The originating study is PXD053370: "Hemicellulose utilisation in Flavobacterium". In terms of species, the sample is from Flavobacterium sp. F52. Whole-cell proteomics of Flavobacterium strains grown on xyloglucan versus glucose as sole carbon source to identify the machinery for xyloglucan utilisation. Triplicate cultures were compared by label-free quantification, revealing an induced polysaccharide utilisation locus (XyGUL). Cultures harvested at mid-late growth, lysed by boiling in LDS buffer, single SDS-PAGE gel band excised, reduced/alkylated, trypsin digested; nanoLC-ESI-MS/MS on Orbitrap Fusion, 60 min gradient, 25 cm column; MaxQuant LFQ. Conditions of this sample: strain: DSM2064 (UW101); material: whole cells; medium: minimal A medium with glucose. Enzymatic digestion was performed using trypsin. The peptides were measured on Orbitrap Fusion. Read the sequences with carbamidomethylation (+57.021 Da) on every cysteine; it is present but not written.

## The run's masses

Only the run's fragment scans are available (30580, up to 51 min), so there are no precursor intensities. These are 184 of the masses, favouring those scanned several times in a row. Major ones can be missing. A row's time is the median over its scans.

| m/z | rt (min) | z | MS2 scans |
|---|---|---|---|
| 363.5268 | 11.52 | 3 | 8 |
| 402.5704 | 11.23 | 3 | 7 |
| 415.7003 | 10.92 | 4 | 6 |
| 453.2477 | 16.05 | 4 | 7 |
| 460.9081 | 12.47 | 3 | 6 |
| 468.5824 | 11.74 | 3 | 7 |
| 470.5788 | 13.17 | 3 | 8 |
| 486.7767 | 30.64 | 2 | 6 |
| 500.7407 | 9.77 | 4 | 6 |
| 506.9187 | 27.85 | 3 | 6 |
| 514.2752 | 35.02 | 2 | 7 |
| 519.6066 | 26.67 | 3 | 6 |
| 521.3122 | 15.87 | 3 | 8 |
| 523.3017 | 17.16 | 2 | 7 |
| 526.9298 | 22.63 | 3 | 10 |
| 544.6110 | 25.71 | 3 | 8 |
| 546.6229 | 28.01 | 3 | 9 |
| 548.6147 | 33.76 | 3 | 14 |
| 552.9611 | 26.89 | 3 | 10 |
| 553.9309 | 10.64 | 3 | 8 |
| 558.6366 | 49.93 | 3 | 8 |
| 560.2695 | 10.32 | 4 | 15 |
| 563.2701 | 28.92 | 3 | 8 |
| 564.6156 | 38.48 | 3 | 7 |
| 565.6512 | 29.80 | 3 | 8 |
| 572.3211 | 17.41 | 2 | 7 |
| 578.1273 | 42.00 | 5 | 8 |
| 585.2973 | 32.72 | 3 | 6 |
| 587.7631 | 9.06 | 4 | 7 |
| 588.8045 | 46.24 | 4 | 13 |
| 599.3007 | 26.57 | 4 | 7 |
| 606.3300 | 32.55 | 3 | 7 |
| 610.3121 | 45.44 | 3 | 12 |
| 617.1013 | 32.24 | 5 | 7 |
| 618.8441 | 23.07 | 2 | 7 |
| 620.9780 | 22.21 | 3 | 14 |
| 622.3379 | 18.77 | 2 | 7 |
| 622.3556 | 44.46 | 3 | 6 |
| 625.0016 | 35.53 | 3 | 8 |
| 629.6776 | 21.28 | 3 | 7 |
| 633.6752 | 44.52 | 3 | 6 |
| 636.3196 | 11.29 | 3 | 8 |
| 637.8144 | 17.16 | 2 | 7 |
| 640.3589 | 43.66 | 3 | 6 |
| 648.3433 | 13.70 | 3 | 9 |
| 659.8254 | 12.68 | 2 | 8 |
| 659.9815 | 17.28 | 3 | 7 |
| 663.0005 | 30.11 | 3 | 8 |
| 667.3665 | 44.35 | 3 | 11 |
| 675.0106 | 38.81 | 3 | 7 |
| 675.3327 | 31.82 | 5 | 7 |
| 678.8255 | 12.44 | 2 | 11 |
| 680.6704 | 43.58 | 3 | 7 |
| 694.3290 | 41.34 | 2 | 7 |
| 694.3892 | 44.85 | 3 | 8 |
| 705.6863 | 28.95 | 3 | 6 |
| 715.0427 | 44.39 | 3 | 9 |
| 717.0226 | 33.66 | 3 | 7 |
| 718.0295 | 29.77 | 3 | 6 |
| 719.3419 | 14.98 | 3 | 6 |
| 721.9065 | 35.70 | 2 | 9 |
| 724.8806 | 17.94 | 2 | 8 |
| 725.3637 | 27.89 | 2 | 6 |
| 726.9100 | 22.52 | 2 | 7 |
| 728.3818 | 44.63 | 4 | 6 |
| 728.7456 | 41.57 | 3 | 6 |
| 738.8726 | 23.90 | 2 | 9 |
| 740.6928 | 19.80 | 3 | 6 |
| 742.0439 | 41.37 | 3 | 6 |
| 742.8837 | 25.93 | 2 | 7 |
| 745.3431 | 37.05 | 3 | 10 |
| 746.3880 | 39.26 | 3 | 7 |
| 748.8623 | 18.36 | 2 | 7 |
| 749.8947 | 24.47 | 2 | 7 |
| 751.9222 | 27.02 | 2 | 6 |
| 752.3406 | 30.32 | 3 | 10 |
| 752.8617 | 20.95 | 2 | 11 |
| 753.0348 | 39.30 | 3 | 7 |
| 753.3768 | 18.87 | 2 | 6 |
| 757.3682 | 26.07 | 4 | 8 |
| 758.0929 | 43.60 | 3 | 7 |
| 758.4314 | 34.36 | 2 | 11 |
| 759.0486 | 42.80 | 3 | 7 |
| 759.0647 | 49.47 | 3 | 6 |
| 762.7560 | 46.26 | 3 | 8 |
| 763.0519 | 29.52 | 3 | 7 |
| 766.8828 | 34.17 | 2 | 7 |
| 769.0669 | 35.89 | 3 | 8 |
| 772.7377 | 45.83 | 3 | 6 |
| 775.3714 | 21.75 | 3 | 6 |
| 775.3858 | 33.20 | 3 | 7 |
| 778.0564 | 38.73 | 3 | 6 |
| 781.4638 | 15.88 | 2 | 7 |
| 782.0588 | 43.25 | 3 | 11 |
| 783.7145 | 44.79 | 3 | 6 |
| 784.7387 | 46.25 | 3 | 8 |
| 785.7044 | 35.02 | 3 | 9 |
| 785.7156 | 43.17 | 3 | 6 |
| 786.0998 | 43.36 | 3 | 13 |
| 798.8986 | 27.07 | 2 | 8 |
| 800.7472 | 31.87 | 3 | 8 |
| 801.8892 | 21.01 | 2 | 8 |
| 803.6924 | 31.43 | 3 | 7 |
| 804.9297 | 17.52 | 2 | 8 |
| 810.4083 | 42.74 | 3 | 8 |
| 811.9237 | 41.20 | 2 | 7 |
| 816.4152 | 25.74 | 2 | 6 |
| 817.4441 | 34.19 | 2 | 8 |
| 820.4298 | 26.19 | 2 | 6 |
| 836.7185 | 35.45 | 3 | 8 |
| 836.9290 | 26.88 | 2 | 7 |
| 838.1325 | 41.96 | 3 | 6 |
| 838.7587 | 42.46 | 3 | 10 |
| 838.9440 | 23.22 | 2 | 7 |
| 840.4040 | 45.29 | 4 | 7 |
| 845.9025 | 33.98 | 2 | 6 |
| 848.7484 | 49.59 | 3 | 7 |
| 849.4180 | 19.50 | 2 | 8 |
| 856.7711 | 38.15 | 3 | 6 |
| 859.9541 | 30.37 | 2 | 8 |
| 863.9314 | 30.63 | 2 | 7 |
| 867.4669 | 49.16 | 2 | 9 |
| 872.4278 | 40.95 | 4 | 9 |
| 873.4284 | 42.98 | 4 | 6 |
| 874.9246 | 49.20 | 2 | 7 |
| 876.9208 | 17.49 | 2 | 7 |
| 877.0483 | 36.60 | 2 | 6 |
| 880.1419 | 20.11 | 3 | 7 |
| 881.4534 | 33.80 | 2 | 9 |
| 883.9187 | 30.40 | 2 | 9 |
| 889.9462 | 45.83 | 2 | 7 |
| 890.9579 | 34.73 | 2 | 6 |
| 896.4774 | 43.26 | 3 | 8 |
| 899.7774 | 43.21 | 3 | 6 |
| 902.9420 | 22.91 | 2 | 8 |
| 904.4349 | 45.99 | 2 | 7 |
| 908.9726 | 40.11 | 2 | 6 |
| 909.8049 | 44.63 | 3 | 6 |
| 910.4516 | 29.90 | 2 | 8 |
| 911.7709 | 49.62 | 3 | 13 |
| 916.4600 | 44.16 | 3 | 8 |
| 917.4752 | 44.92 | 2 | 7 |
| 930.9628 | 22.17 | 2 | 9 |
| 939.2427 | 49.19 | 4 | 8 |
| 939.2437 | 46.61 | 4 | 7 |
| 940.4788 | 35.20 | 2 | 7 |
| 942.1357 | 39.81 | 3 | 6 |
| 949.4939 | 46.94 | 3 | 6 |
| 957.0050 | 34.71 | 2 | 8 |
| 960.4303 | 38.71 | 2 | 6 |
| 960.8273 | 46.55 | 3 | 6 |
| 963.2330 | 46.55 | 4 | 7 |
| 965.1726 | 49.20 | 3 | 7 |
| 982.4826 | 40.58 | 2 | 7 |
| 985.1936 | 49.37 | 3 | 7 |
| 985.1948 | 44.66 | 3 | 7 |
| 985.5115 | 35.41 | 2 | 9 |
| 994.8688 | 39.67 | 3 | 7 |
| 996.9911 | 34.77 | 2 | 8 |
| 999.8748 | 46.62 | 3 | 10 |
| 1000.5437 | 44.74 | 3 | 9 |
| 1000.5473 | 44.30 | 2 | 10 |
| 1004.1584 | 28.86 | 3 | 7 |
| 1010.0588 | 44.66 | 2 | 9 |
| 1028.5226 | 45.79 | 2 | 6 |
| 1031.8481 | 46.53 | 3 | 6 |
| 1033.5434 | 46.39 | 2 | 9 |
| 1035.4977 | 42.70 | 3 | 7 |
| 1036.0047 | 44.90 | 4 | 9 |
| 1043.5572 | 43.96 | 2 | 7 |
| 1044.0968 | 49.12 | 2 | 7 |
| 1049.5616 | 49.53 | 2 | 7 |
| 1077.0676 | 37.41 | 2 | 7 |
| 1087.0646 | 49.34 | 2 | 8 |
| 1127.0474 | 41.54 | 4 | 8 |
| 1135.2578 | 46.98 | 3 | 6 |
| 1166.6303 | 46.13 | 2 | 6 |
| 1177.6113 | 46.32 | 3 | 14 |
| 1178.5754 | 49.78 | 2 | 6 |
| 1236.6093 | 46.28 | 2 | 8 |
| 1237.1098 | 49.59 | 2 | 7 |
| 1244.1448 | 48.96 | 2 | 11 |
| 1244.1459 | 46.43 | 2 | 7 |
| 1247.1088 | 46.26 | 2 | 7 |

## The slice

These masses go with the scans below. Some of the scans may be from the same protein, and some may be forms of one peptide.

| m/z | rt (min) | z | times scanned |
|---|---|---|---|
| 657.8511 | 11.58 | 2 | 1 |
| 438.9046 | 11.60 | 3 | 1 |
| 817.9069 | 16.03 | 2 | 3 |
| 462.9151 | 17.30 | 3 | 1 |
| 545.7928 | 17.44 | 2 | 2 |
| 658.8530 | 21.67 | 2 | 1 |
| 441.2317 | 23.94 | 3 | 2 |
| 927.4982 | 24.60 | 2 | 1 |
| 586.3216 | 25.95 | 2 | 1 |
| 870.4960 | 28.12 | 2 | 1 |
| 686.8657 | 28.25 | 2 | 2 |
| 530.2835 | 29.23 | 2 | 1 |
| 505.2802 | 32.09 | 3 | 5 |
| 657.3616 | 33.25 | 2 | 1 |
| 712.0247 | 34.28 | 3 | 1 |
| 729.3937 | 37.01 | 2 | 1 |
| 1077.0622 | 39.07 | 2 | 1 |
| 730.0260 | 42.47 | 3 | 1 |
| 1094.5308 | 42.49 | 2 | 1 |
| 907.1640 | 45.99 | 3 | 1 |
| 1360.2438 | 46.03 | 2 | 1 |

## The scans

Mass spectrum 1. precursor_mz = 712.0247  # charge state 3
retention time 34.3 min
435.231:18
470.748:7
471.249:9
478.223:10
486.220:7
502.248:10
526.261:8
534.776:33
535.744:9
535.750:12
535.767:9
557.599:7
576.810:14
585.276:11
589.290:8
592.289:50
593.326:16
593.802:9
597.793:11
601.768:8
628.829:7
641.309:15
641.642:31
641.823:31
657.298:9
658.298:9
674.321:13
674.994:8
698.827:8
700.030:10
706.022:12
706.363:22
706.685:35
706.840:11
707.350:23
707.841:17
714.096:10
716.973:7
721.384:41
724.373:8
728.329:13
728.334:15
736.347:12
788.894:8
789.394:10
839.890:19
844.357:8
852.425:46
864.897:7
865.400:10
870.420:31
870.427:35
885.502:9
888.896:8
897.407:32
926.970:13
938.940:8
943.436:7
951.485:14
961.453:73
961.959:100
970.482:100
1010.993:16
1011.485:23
Assignments:
| m/z | ion |
|---|---|
| 593.326 | y5 |
| 721.384 | y6 |
| 852.425 | y7 |
| 951.485 | y8 |
| 597.793 | y10++ |
| 706.840 | y12++ |
| 839.890 | y14++ |
| 897.407 | y15++ |
| 961.453 | y16++ |
| 641.309 | y16+++ |
| 1010.993 | y17++ |
| 435.231 | b7++ |
| 470.748 | b8++ |
| 534.776 | b9++ |
| 592.289 | b10++ |
| 641.823 | b11++ |
| 707.350 | b12++ |
| 888.896 | y15-NH3++ |
| 526.261 | b9-NH3++ |
| 698.827 | b12-NH3++ |
| 706.022 | prec-H2O+++ |
| 471.249 | b8++ isotope |
| 641.642 | y16+++ isotope |
| 706.363 | prec-H2O+++ isotope |
| 961.959 | y16++ isotope |
Sequences that fit:
* IVKDEHFAQDVMQEGFLK [high]

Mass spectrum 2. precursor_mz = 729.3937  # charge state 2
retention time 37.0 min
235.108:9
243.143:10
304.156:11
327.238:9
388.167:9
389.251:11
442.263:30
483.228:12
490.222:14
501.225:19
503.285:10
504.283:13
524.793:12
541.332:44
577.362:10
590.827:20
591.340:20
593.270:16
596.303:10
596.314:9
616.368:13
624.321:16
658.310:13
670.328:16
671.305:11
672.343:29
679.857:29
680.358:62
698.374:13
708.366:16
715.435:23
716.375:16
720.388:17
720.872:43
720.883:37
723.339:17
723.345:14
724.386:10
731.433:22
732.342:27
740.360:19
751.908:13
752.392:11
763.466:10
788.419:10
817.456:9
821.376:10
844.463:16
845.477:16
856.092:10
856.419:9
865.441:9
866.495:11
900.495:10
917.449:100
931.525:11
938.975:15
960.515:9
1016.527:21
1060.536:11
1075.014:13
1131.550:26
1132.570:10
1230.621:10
Assignments:
| m/z | ion |
|---|---|
| 593.270 | y4 |
| 917.449 | y7 |
| 1016.527 | y8 |
| 1131.550 | y9 |
| 1230.621 | y10 |
| 679.857 | y11++ |
| 327.238 | b3 |
| 442.263 | b4 |
| 541.332 | b5 |
| 590.827 | b10++ |
| 720.388 | prec-H2O++ |
| 720.883 | prec-NH3++ |
Sequences that fit:
* VKVDVPNLEWMK [high]

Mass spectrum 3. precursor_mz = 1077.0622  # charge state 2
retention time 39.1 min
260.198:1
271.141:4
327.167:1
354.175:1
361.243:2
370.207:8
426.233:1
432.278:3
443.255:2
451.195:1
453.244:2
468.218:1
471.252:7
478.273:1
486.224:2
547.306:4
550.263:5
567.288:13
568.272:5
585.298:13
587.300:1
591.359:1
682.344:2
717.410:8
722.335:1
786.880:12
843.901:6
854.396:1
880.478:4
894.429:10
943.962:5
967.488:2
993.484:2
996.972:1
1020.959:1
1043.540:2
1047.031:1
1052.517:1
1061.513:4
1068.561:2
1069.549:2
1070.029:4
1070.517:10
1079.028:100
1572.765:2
Assignments:
| m/z | ion |
|---|---|
| 478.273 | b4 |
| 591.359 | b5 |
| 1068.561 | prec-NH3++ |
Sequences that fit:
* HINILSLNVSESEIENVSR [low]

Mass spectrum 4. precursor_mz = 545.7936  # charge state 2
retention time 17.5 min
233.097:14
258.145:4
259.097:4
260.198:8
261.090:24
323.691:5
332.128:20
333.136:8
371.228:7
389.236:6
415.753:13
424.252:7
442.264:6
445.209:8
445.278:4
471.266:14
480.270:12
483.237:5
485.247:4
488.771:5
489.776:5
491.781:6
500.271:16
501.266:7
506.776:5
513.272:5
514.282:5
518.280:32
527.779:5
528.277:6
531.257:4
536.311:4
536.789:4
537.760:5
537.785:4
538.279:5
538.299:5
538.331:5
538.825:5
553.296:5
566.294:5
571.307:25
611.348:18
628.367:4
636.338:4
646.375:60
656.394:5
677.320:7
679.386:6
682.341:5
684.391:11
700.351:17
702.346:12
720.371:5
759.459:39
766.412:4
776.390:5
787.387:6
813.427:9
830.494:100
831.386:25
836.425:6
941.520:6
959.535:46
Assignments:
| m/z | ion |
|---|---|
| 260.198 | y2 |
| 389.236 | y3 |
| 518.280 | y4 |
| 646.375 | y5 |
| 323.691 | y5++ |
| 759.459 | y6 |
| 830.494 | y7 |
| 415.753 | y7++ |
| 959.535 | y8 |
| 480.270 | y8++ |
| 261.090 | b2 |
| 332.128 | b3 |
| 445.209 | b4 |
| 702.346 | b6 |
| 831.386 | b7 |
| 371.228 | y3-H2O |
| 500.271 | y4-H2O |
| 628.367 | y5-H2O |
| 941.520 | y8-H2O |
| 471.266 | y8-H2O++ |
| 233.097 | a2 |
| 536.789 | prec-H2O++ |
| 258.145 | internal KE |
| 442.264 | internal EALK |
Sequences that fit:
* MEALKEELK [high]

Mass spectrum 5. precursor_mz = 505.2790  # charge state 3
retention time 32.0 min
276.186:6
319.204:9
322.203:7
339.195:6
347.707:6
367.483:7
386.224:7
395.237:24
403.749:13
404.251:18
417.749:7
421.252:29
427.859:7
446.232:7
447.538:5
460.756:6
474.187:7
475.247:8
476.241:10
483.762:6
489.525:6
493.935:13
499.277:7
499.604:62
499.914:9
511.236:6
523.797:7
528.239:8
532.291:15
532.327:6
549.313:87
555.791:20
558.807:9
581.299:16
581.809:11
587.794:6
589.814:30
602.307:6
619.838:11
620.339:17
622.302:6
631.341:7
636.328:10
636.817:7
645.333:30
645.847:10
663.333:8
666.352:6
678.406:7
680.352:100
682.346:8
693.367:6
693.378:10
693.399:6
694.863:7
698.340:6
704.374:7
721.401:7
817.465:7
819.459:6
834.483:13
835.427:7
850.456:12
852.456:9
Assignments:
| m/z | ion |
|---|---|
| 421.252 | y3 |
| 549.313 | y4 |
| 680.352 | y5 |
| 850.456 | y7 |
| 555.791 | y9++ |
| 619.838 | y10++ |
| 693.378 | y11++ |
| 721.401 | b6 |
| 834.483 | b7 |
| 417.749 | b7++ |
| 532.291 | y4-NH3 |
| 663.333 | y5-NH3 |
| 704.374 | b6-NH3 |
| 817.465 | b7-NH3 |
| 499.277 | prec-H2O+++ |
| 499.604 | prec-NH3+++ |
| 620.339 | y10++ isotope |
Sequences that fit:
* KFKPYGIMQFVR [high]

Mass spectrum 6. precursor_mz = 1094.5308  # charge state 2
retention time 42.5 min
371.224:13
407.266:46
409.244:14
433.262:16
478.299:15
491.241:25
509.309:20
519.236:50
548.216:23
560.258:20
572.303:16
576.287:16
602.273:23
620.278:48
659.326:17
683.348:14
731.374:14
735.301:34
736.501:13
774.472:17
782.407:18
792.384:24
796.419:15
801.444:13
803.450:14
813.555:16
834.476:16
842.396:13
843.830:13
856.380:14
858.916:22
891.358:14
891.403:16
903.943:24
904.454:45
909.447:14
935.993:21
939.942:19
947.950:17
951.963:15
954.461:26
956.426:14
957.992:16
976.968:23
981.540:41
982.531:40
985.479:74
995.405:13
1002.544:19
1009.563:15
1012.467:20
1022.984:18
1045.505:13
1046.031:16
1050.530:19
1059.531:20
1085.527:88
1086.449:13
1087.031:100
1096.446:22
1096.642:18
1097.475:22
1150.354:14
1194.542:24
Assignments:
| m/z | ion |
|---|---|
| 407.266 | y3 |
| 478.299 | y4 |
| 834.476 | y7 |
| 981.540 | y8 |
| 903.943 | y15++ |
| 985.479 | y16++ |
| 519.236 | b4 |
| 620.278 | b5 |
| 735.301 | b6 |
| 891.403 | b15++ |
| 947.950 | b16++ |
| 976.968 | y16-NH3++ |
| 602.273 | b5-H2O |
| 1012.467 | b17-H2O++ |
| 491.241 | a4 |
| 1085.527 | prec-H2O++ |
Sequences that fit:
* AFYHTDEETIFLENALFK [high]

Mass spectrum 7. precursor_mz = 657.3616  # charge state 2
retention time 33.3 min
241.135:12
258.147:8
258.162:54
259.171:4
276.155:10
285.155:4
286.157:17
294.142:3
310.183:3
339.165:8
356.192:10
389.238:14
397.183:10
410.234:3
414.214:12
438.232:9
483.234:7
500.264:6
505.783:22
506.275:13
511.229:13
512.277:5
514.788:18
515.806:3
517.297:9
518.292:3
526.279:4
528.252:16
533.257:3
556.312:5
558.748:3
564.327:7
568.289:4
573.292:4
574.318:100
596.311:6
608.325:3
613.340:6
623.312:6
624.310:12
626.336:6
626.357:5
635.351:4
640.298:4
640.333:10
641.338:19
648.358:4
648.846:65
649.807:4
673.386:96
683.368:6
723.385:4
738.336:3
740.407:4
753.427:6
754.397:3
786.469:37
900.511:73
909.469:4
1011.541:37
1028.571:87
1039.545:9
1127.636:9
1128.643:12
Assignments:
| m/z | ion |
|---|---|
| 276.155 | y2 |
| 389.238 | y3 |
| 517.297 | y4 |
| 574.318 | y5 |
| 673.386 | y6 |
| 786.469 | y7 |
| 900.511 | y8 |
| 1028.571 | y9 |
| 514.788 | y9++ |
| 1127.636 | y10 |
| 564.327 | y10++ |
| 286.157 | b2 |
| 414.214 | b3 |
| 528.252 | b4 |
| 641.338 | b5 |
| 740.407 | b6 |
| 258.147 | y2-H2O |
| 556.312 | y5-H2O |
| 1011.541 | y9-NH3 |
| 505.783 | y9-H2O++ |
| 506.275 | y9-NH3++ |
| 397.183 | b3-NH3 |
| 511.229 | b4-NH3 |
| 624.310 | b5-NH3 |
| 723.385 | b6-NH3 |
| 258.162 | a2 |
| 500.264 | a4 |
| 613.340 | a5 |
| 648.358 | prec-H2O++ |
| 648.846 | prec-NH3++ |
| 285.155 | internal VGQ |
| 356.192 | internal QNI |
| 1128.643 | y10 isotope |
Sequences that fit:
* WVQNIVGQIEK [high]

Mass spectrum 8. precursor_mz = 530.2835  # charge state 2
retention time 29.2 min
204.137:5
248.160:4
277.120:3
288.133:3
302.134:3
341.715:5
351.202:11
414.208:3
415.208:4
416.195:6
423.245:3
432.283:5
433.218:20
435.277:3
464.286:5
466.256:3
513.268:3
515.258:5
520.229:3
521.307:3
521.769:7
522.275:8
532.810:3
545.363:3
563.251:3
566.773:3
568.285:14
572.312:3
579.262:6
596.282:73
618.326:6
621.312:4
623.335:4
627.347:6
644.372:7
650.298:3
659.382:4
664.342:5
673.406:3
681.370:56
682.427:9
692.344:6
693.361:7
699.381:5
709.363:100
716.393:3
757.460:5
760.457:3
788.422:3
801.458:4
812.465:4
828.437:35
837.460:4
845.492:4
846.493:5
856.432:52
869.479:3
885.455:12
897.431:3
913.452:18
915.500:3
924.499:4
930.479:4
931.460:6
Assignments:
| m/z | ion |
|---|---|
| 351.202 | y3 |
| 464.286 | y4 |
| 627.347 | y5 |
| 433.218 | b3 |
| 596.282 | b4 |
| 709.363 | b5 |
| 856.432 | b6 |
| 913.452 | b7 |
| 885.455 | y7-H2O |
| 415.208 | b3-H2O |
| 416.195 | b3-NH3 |
| 692.344 | b5-NH3 |
| 568.285 | a4 |
| 681.370 | a5 |
| 828.437 | a6 |
| 521.769 | prec-NH3++ |
| 522.275 | prec-NH3++ isotope |
Sequences that fit:
* RFEYLFGK [high]

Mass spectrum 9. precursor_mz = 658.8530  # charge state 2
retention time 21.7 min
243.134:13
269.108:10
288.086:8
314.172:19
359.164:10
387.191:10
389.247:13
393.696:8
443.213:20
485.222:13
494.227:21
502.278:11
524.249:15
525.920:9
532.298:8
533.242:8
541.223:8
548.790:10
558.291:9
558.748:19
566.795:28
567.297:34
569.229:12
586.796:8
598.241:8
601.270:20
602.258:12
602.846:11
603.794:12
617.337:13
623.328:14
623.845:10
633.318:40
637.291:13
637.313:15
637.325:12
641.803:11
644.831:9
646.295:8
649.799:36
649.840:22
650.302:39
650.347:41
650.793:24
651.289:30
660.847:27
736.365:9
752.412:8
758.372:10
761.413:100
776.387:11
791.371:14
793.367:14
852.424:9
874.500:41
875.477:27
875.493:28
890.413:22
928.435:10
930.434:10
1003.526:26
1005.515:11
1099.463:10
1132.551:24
Assignments:
| m/z | ion |
|---|---|
| 389.247 | y3 |
| 633.318 | y5 |
| 761.413 | y6 |
| 874.500 | y7 |
| 1003.526 | y8 |
| 502.278 | y8++ |
| 566.795 | y9++ |
| 623.328 | y10++ |
| 314.172 | b3 |
| 443.213 | b4 |
| 558.291 | y9-NH3++ |
| 649.840 | prec-H2O++ |
| 650.347 | prec-NH3++ |
| 567.297 | y9++ isotope |
Sequences that fit:
* AIEEIKEDITR [high]

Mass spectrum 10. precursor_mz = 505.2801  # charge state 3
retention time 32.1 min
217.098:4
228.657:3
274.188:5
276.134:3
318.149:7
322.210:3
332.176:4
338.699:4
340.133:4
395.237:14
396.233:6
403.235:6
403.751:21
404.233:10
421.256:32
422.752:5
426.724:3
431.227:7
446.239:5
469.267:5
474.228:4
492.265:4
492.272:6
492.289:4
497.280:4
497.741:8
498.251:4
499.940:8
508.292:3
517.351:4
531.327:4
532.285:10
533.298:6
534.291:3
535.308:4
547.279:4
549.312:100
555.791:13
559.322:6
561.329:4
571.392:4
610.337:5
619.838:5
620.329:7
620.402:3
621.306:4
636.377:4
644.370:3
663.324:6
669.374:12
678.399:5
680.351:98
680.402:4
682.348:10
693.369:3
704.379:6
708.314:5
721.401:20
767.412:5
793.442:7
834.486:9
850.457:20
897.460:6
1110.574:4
The same precursor as scan 5 and at about the same time. The peaks in common include scan 5's b7, y3, y4, y5, y7, y9++, y10++ and y11++.
Assignments:
| m/z | ion |
|---|---|
| 274.188 | y2 |
| 421.256 | y3 |
| 549.312 | y4 |
| 680.351 | y5 |
| 793.442 | y6 |
| 850.457 | y7 |
| 1110.574 | y9 |
| 555.791 | y9++ |
| 619.838 | y10++ |
| 693.369 | y11++ |
| 721.401 | b6 |
| 834.486 | b7 |
| 404.233 | y3-NH3 |
| 532.285 | y4-NH3 |
| 663.324 | y5-NH3 |
| 547.279 | y9-NH3++ |
| 704.379 | b6-NH3 |
| 276.134 | internal QF |
| 431.227 | internal PYGI |
| 446.239 | internal KPYG |
Sequences that fit:
* KFKPYGIMQFVR [high]

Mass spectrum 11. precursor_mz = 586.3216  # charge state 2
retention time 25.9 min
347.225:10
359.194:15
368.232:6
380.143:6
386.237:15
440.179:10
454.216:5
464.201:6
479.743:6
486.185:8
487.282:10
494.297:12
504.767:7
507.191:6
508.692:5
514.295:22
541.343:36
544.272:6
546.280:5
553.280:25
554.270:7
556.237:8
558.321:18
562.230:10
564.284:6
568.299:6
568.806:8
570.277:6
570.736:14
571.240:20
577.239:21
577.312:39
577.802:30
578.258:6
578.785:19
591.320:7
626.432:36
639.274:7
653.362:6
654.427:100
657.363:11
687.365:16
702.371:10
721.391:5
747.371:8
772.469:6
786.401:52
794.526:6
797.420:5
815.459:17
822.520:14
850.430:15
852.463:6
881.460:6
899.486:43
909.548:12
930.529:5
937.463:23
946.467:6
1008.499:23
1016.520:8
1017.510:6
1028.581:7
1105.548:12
Assignments:
| m/z | ion |
|---|---|
| 347.225 | y3 |
| 494.297 | y4 |
| 657.363 | y5 |
| 786.401 | y6 |
| 899.486 | y7 |
| 514.295 | y8++ |
| 386.237 | b4 |
| 881.460 | y7-H2O |
| 368.232 | b4-H2O |
| 1008.499 | b9-NH3 |
| 577.312 | prec-H2O++ |
| 577.802 | prec-NH3++ |
| 440.179 | internal EYF |
Sequences that fit:
* GSKIEYFLSK [high]
Probable second peptide in the scan: RITIGLPASYEAKPDK, charge 3, m/z 587.00; its peaks: y3 359.194, b5 541.343, y5 558.321, b6 654.427, y6 687.365, b8 822.520, y7 850.430, b9 909.548, y8 937.463, y10 1105.548

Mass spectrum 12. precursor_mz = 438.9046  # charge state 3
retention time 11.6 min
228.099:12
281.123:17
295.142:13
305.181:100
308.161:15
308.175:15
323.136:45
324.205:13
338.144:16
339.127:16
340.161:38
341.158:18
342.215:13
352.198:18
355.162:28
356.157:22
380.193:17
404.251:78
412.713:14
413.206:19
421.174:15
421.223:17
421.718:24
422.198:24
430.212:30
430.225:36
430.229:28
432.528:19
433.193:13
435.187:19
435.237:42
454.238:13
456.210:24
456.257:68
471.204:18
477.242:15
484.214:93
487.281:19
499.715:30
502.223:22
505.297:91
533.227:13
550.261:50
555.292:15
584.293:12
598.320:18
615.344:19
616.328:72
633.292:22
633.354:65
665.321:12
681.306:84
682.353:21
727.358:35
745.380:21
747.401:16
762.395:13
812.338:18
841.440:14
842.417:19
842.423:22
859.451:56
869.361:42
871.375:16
Assignments:
| m/z | ion |
|---|---|
| 305.181 | y3 |
| 404.251 | y4 |
| 505.297 | y5 |
| 633.354 | y6 |
| 762.395 | y7 |
| 859.451 | y8 |
| 430.229 | y8++ |
| 456.257 | b4 |
| 682.353 | b6 |
| 487.281 | y5-H2O |
| 615.344 | y6-H2O |
| 616.328 | y6-NH3 |
| 308.175 | y6-H2O++ |
| 745.380 | y7-NH3 |
| 841.440 | y8-H2O |
| 842.423 | y8-NH3 |
| 421.223 | y8-H2O++ |
| 421.718 | y8-NH3++ |
| 340.161 | b3-NH3 |
| 665.321 | b6-NH3 |
| 342.215 | internal NKV |
| 355.162 | internal PEQ |
| 456.210 | internal PEQT |
Sequences that fit:
* NNKVPEQTVTGK [high]
Probable second peptide in the scan: QSTGAGMMDCKK, charge 3, m/z 438.52; its peaks: y3 435.237, b6 502.223, y4 550.261, y5 681.306, y7 869.361

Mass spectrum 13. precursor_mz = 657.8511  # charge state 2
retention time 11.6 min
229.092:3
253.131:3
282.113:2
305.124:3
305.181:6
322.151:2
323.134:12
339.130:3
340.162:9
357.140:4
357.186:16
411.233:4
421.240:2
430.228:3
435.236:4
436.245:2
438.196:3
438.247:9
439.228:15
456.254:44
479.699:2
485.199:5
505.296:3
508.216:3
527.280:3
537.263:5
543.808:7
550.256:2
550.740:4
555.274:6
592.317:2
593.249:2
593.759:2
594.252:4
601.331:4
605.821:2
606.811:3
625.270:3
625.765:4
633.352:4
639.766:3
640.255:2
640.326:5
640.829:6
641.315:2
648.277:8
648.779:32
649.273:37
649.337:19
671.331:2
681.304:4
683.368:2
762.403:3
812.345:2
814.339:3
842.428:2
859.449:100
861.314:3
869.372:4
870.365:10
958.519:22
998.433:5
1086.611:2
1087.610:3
Same neutral mass as scan 12, in a different charge state and at about the same time. Shared peaks include scan 12's b4, y3, y5, y6, y7, y8 and y8++.
Assignments:
| m/z | ion |
|---|---|
| 305.181 | y3 |
| 505.296 | y5 |
| 633.352 | y6 |
| 762.403 | y7 |
| 859.449 | y8 |
| 430.228 | y8++ |
| 958.519 | y9 |
| 1086.611 | y10 |
| 543.808 | y10++ |
| 229.092 | b2 |
| 357.186 | b3 |
| 456.254 | b4 |
| 842.428 | y8-NH3 |
| 592.317 | y11-NH3++ |
| 340.162 | b3-NH3 |
| 438.247 | b4-H2O |
| 439.228 | b4-NH3 |
| 649.337 | prec-NH3++ |
| 555.274 | internal PEQTV |
| 1087.610 | y10 isotope |
Sequences that fit:
* NNKVPEQTVTGK [high]

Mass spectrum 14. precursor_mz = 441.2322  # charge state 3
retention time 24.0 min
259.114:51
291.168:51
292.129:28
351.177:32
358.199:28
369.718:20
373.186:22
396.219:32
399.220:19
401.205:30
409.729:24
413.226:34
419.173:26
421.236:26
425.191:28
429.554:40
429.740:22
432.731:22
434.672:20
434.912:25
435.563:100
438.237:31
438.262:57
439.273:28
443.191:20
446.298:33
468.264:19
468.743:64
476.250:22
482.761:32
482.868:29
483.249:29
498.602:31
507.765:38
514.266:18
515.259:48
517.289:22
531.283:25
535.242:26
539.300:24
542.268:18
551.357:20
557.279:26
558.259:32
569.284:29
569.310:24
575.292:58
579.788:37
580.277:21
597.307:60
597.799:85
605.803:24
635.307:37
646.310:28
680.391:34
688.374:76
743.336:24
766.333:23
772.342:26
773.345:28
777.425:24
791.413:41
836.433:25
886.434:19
Assignments:
| m/z | ion |
|---|---|
| 291.168 | y3 |
| 438.237 | y4 |
| 575.292 | y5 |
| 688.374 | y6 |
| 468.743 | y8++ |
| 597.307 | y11++ |
| 557.279 | y5-H2O |
| 558.259 | y5-NH3 |
| 507.765 | b9-NH3++ |
| 579.788 | b11-NH3++ |
| 435.563 | prec-NH3+++ |
| 292.129 | internal FGS |
Sequences that fit:
* KGAETFLHFGSK [high]

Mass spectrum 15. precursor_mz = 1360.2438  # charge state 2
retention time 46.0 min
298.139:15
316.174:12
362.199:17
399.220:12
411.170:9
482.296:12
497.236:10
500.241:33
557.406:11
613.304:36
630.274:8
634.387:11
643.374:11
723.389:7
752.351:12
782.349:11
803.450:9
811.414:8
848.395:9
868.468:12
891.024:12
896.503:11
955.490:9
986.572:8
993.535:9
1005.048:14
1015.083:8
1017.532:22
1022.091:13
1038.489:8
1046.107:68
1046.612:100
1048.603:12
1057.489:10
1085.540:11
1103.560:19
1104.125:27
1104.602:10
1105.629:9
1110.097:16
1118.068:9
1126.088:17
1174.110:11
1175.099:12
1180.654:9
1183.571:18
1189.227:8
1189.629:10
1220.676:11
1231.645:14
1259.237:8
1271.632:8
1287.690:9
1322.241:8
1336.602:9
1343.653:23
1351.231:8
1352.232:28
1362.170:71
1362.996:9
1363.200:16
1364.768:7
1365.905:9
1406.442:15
Assignments:
| m/z | ion |
|---|---|
| 557.406 | y5 |
| 1046.107 | y19++ |
| 1189.629 | y22++ |
| 399.220 | b4 |
| 1183.571 | b11 |
| 1174.110 | b22++ |
| 1180.654 | y22-H2O++ |
| 1351.231 | prec-H2O++ |
| 1046.612 | y19++ isotope |
Sequences that fit:
* DILGDDPLTDKIEPIVPAEMALLIK [fairly high]

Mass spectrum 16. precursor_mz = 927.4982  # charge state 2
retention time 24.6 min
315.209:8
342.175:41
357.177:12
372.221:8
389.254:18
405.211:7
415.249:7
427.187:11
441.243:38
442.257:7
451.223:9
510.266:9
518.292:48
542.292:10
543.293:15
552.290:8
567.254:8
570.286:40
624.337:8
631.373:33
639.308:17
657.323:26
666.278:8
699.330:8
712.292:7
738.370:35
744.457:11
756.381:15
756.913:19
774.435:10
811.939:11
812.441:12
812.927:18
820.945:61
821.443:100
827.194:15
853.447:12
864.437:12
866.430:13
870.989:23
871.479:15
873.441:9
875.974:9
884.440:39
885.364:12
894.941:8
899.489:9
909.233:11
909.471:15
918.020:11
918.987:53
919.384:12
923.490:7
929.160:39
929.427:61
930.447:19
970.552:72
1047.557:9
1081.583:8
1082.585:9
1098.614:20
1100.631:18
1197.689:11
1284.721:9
Assignments:
| m/z | ion |
|---|---|
| 389.254 | y3 |
| 518.292 | y4 |
| 631.373 | y5 |
| 744.457 | y6 |
| 970.552 | y8 |
| 1098.614 | y9 |
| 1197.689 | y10 |
| 1284.721 | y11 |
| 756.913 | y13++ |
| 820.945 | y14++ |
| 342.175 | b3 |
| 441.243 | b4 |
| 570.286 | b5 |
| 657.323 | b6 |
| 756.381 | b7 |
| 884.440 | b8 |
| 372.221 | y3-NH3 |
| 1081.583 | y9-NH3 |
| 811.939 | y14-H2O++ |
| 812.441 | y14-NH3++ |
| 639.308 | b6-H2O |
| 738.370 | b7-H2O |
| 866.430 | b8-H2O |
| 542.292 | a5 |
| 918.987 | prec-NH3++ |
| 357.177 | internal QVE |
| 821.443 | y14++ isotope |
| 1082.585 | y9-NH3 isotope |
Sequences that fit:
* NVQVESVQPEIIENKK [high]

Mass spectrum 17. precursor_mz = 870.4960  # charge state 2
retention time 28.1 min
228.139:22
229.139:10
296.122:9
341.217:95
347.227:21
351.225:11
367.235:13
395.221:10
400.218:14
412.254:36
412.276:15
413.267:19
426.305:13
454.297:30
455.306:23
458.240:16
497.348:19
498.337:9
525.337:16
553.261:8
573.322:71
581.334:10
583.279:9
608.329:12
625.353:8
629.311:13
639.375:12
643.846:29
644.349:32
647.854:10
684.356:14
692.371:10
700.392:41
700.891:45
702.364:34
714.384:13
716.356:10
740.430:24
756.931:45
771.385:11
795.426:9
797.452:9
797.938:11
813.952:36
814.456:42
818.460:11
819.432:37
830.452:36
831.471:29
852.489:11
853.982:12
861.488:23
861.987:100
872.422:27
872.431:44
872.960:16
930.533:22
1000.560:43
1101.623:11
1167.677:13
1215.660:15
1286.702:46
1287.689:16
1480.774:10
Assignments:
| m/z | ion |
|---|---|
| 347.227 | y3 |
| 573.322 | y5 |
| 702.364 | y6 |
| 830.452 | y7 |
| 1000.560 | y9 |
| 1101.623 | y10 |
| 1215.660 | y11 |
| 608.329 | y11++ |
| 1286.702 | y12 |
| 643.846 | y12++ |
| 700.392 | y13++ |
| 756.931 | y14++ |
| 813.952 | y15++ |
| 341.217 | b3 |
| 454.297 | b4 |
| 525.337 | b5 |
| 639.375 | b6 |
| 740.430 | b7 |
| 1167.677 | b11 |
| 1480.774 | b14 |
| 797.452 | b15++ |
| 684.356 | y6-H2O |
| 426.305 | a4 |
| 861.488 | prec-H2O++ |
| 861.987 | prec-NH3++ |
| 400.218 | internal IANT |
| 412.254 | internal NIIA |
| 644.349 | y12++ isotope |
| 700.891 | y13++ isotope |
| 814.456 | y15++ isotope |
Sequences that fit:
* INIIANTAVKEPESLK [high]

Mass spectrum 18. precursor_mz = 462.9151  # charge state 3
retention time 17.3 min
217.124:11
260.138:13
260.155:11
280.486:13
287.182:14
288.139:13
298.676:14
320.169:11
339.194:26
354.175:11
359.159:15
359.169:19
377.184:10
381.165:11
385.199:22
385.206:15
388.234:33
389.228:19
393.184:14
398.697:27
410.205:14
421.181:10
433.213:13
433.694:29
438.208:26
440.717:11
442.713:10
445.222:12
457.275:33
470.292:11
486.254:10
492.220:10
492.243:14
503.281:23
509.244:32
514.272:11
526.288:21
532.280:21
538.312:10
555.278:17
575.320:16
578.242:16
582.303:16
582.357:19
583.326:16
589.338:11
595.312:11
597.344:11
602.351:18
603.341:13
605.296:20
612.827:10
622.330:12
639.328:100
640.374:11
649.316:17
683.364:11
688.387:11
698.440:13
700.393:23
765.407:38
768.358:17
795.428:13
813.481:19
Assignments:
| m/z | ion |
|---|---|
| 503.281 | y4 |
| 602.351 | y5 |
| 765.407 | y6 |
| 438.208 | b4 |
| 509.244 | b5 |
| 622.330 | b6 |
| 486.254 | y4-NH3 |
| 421.181 | b4-NH3 |
| 492.220 | b5-NH3 |
| 605.296 | b6-NH3 |
| 768.358 | b7-NH3 |
Sequences that fit:
* KGDHAIYVNIEK [fairly high]

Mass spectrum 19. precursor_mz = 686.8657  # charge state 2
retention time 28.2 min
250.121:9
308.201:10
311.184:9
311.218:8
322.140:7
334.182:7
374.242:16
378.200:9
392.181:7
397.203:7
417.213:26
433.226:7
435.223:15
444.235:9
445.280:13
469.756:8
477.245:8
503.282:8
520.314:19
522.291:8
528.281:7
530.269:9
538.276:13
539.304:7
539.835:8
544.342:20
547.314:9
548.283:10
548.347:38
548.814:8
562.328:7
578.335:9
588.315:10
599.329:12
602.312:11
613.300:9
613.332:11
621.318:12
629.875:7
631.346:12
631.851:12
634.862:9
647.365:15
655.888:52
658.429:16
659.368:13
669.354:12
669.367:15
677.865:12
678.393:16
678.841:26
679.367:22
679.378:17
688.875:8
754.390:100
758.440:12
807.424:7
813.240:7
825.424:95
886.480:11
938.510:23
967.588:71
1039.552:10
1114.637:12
Assignments:
| m/z | ion |
|---|---|
| 754.390 | y6 |
| 825.424 | y7 |
| 938.510 | y8 |
| 469.756 | y8++ |
| 1039.552 | y9 |
| 334.182 | b3 |
| 435.223 | b4 |
| 807.424 | y7-H2O |
| 621.318 | y11-H2O++ |
| 417.213 | b4-H2O |
| 677.865 | prec-H2O++ |
| 322.140 | internal GYT |
| 378.200 | internal YTI |
| 477.245 | internal PEHL |
Sequences that fit:
* IGYTIAPEHLMK [fairly high]

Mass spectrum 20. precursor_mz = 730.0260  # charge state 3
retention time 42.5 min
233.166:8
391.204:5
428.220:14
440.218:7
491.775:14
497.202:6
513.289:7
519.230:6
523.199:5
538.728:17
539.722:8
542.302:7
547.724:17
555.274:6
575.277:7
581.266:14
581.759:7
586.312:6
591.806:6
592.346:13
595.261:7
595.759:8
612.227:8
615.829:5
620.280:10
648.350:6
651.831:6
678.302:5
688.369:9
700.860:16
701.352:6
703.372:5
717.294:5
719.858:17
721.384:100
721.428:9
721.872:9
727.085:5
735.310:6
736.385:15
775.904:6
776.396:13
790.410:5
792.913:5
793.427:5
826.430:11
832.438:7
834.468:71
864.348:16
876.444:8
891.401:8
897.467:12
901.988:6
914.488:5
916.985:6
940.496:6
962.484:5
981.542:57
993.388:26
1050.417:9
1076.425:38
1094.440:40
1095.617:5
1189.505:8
Same neutral mass as scan 6, in a different charge state and at about the same time. Shared peaks include scan 6's b4, b5, b6, b15++, y7 and y8.
Assignments:
| m/z | ion |
|---|---|
| 592.346 | y5 |
| 721.384 | y6 |
| 834.468 | y7 |
| 981.542 | y8 |
| 519.230 | b4 |
| 620.280 | b5 |
| 735.310 | b6 |
| 864.348 | b7 |
| 993.388 | b8 |
| 497.202 | b8++ |
| 1094.440 | b9 |
| 547.724 | b9++ |
| 891.401 | b15++ |
| 703.372 | y6-H2O |
| 717.294 | b6-H2O |
| 1076.425 | b9-H2O |
| 1189.505 | b10-H2O |
| 595.261 | b10-H2O++ |
| 595.759 | b10-H2O++ isotope |
Sequences that fit:
* AFYHTDEETIFLENALFK [high]

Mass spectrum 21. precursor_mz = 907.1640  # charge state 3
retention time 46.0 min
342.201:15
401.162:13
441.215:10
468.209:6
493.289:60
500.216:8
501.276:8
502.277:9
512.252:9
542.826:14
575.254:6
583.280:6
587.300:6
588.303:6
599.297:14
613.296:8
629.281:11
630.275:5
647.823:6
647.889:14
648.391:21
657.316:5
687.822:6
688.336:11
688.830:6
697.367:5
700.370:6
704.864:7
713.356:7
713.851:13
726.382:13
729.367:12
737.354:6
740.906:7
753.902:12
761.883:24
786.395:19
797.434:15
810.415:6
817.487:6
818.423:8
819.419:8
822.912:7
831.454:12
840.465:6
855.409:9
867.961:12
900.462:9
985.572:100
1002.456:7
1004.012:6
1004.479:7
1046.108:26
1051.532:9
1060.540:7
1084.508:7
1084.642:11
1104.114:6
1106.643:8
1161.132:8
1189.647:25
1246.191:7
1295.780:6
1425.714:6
Assignments:
| m/z | ion |
|---|---|
| 817.487 | y7 |
| 985.572 | y9 |
| 493.289 | y9++ |
| 1084.642 | y10 |
| 542.826 | y10++ |
| 647.889 | y12++ |
| 1046.108 | y19++ |
| 1161.132 | y21++ |
| 1189.647 | y22++ |
| 1246.191 | y23++ |
| 342.201 | b3 |
| 629.281 | b6 |
| 1425.714 | b13 |
| 713.356 | b13++ |
| 761.883 | b14++ |
| 818.423 | b15++ |
| 867.961 | b16++ |
| 583.280 | b11-H2O++ |
| 500.216 | internal PAEMA |
| 613.296 | internal PAEMAL |
| 648.391 | y12++ isotope |
Sequences that fit:
* DILGDDPLTDKIEPIVPAEMALLIK [fairly high]

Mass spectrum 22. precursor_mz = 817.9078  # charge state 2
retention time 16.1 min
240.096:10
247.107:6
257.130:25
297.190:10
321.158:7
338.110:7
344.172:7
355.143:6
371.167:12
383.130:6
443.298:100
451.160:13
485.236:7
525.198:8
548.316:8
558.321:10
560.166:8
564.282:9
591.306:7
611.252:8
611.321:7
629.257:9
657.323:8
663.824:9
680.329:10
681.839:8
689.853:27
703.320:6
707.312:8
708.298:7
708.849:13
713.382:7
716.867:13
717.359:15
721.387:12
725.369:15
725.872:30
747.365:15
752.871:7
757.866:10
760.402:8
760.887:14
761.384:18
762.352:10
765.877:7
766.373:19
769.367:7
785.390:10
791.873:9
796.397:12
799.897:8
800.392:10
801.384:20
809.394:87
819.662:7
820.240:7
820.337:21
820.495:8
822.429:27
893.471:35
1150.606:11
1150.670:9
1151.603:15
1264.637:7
Assignments:
| m/z | ion |
|---|---|
| 443.298 | y4 |
| 558.321 | y5 |
| 721.387 | y6 |
| 822.429 | y7 |
| 893.471 | y8 |
| 1150.606 | y11 |
| 1264.637 | y12 |
| 689.853 | y13++ |
| 725.369 | y14++ |
| 760.887 | y15++ |
| 371.167 | b4 |
| 629.257 | b7 |
| 716.867 | y14-NH3++ |
| 240.096 | b3-NH3 |
| 525.198 | b6-NH3 |
| 611.252 | b7-H2O |
| 809.394 | prec-NH3++ |
| 297.190 | internal PAK |
| 761.384 | y15++ isotope |
| 1151.603 | y11 isotope |
Sequences that fit:
* NAANNGSIATYDPAKK [high]

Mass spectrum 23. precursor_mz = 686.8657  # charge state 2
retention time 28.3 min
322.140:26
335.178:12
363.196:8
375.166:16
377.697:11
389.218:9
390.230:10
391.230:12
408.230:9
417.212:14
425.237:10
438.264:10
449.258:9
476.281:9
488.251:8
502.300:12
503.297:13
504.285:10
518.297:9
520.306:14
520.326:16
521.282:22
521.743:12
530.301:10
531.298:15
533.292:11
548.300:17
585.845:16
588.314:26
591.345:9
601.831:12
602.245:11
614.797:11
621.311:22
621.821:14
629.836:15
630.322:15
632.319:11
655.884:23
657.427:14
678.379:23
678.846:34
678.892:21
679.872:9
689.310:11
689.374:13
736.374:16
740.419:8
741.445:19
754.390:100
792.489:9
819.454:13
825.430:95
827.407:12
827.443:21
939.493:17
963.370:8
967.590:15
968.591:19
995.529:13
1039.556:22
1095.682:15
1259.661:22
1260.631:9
Same precursor as scan 19 and at about the same time. Shared peaks include that scan's y6, y7 and y9.
Assignments:
| m/z | ion |
|---|---|
| 391.230 | y3 |
| 754.390 | y6 |
| 377.697 | y6++ |
| 825.430 | y7 |
| 1039.556 | y9 |
| 1259.661 | y11 |
| 630.322 | y11++ |
| 548.300 | b5 |
| 736.374 | y6-H2O |
| 621.311 | y11-H2O++ |
| 621.821 | y11-NH3++ |
| 417.212 | b4-H2O |
| 530.301 | b5-H2O |
| 827.443 | b8-H2O |
| 322.140 | internal GYT |
Sequences that fit:
* IGYTIAPEHLMK [fairly high]

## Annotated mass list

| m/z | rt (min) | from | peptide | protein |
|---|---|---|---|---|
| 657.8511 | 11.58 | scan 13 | NNKVPEQTVTGK | Por secretion system C-terminal sorting domain-containing protein (A0A444VSI7) |
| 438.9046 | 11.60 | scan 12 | NNKVPEQTVTGK | Por secretion system C-terminal sorting domain-containing protein (A0A444VSI7) |
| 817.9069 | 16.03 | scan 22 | NAANNGSIATYDPAKK | - |
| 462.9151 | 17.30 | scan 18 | KGDHAIYVNIEK | Por secretion system C-terminal sorting domain-containing protein (A0A444VSI7) |
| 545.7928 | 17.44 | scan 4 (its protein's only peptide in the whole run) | MEALKEELK | Acyl carrier protein (A0A1G5BTA0) (rests on one peptide) |
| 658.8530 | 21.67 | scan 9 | AIEEIKEDITR | - |
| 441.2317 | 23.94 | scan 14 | KGAETFLHFGSK | - |
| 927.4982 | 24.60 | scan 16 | NVQVESVQPEIIENKK | Por secretion system C-terminal sorting domain-containing protein (A0A444VSI7) |
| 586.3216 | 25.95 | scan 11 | GSKIEYFLSK | Por secretion system C-terminal sorting domain-containing protein (A0A444VSI7) |
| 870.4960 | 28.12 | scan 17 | INIIANTAVKEPESLK | Por secretion system C-terminal sorting domain-containing protein (A0A444VSI7) |
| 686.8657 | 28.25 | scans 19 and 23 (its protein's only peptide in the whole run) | IGYTIAPEHLMK | ybdL (rests on one peptide) |
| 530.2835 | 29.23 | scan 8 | RFEYLFGK | - |
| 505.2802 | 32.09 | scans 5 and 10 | KFKPYGIMQFVR | Acetolactate synthase small subunit (A0A444VYS1) |
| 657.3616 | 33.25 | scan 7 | WVQNIVGQIEK | Acetolactate synthase small subunit (A0A444VYS1) |
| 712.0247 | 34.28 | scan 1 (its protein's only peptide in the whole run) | IVKDEHFAQDVMQEGFLK | RNA polymerase sigma-70 factor, ECF subfamily (A0ABY0LMI9) (rests on one peptide) |
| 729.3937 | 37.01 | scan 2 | VKVDVPNLEWMK | Por secretion system C-terminal sorting domain-containing protein (A0A444VSI7) |
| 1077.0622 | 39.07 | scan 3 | HINILSLNVSESEIENVSR (uncertain) | Acetolactate synthase small subunit (A0A444VYS1), if the peptide is right |
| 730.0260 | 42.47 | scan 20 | AFYHTDEETIFLENALFK | Acetolactate synthase small subunit (A0A444VYS1) |
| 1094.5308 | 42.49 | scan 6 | AFYHTDEETIFLENALFK | Acetolactate synthase small subunit (A0A444VYS1) |
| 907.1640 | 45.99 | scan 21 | DILGDDPLTDKIEPIVPAEMALLIK | Por secretion system C-terminal sorting domain-containing protein (A0A444VSI7) |
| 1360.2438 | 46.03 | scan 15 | DILGDDPLTDKIEPIVPAEMALLIK | Por secretion system C-terminal sorting domain-containing protein (A0A444VSI7) |

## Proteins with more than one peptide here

- Scans 2, 11, 12, 13, 15, 16, 17, 18 and 21: 7 peptides of Por secretion system C-terminal sorting domain-containing protein (NU08_4542, A0A444VSI7, Flavobacterium anhuiense). These scans cover residues 76-87, 255-270, 453-464, 740-749, 1059-1070, 1789-1813 and 1822-1837 of its 2759 residues.
- Scans 5, 6, 7, 10 and 20: 3 peptides of Acetolactate synthase small subunit (NU08_2232, A0A444VYS1, Flavobacterium anhuiense). These scans cover residues 59-69, 76-93 and 141-152 of its 173 residues. Scan 3 may belong here too.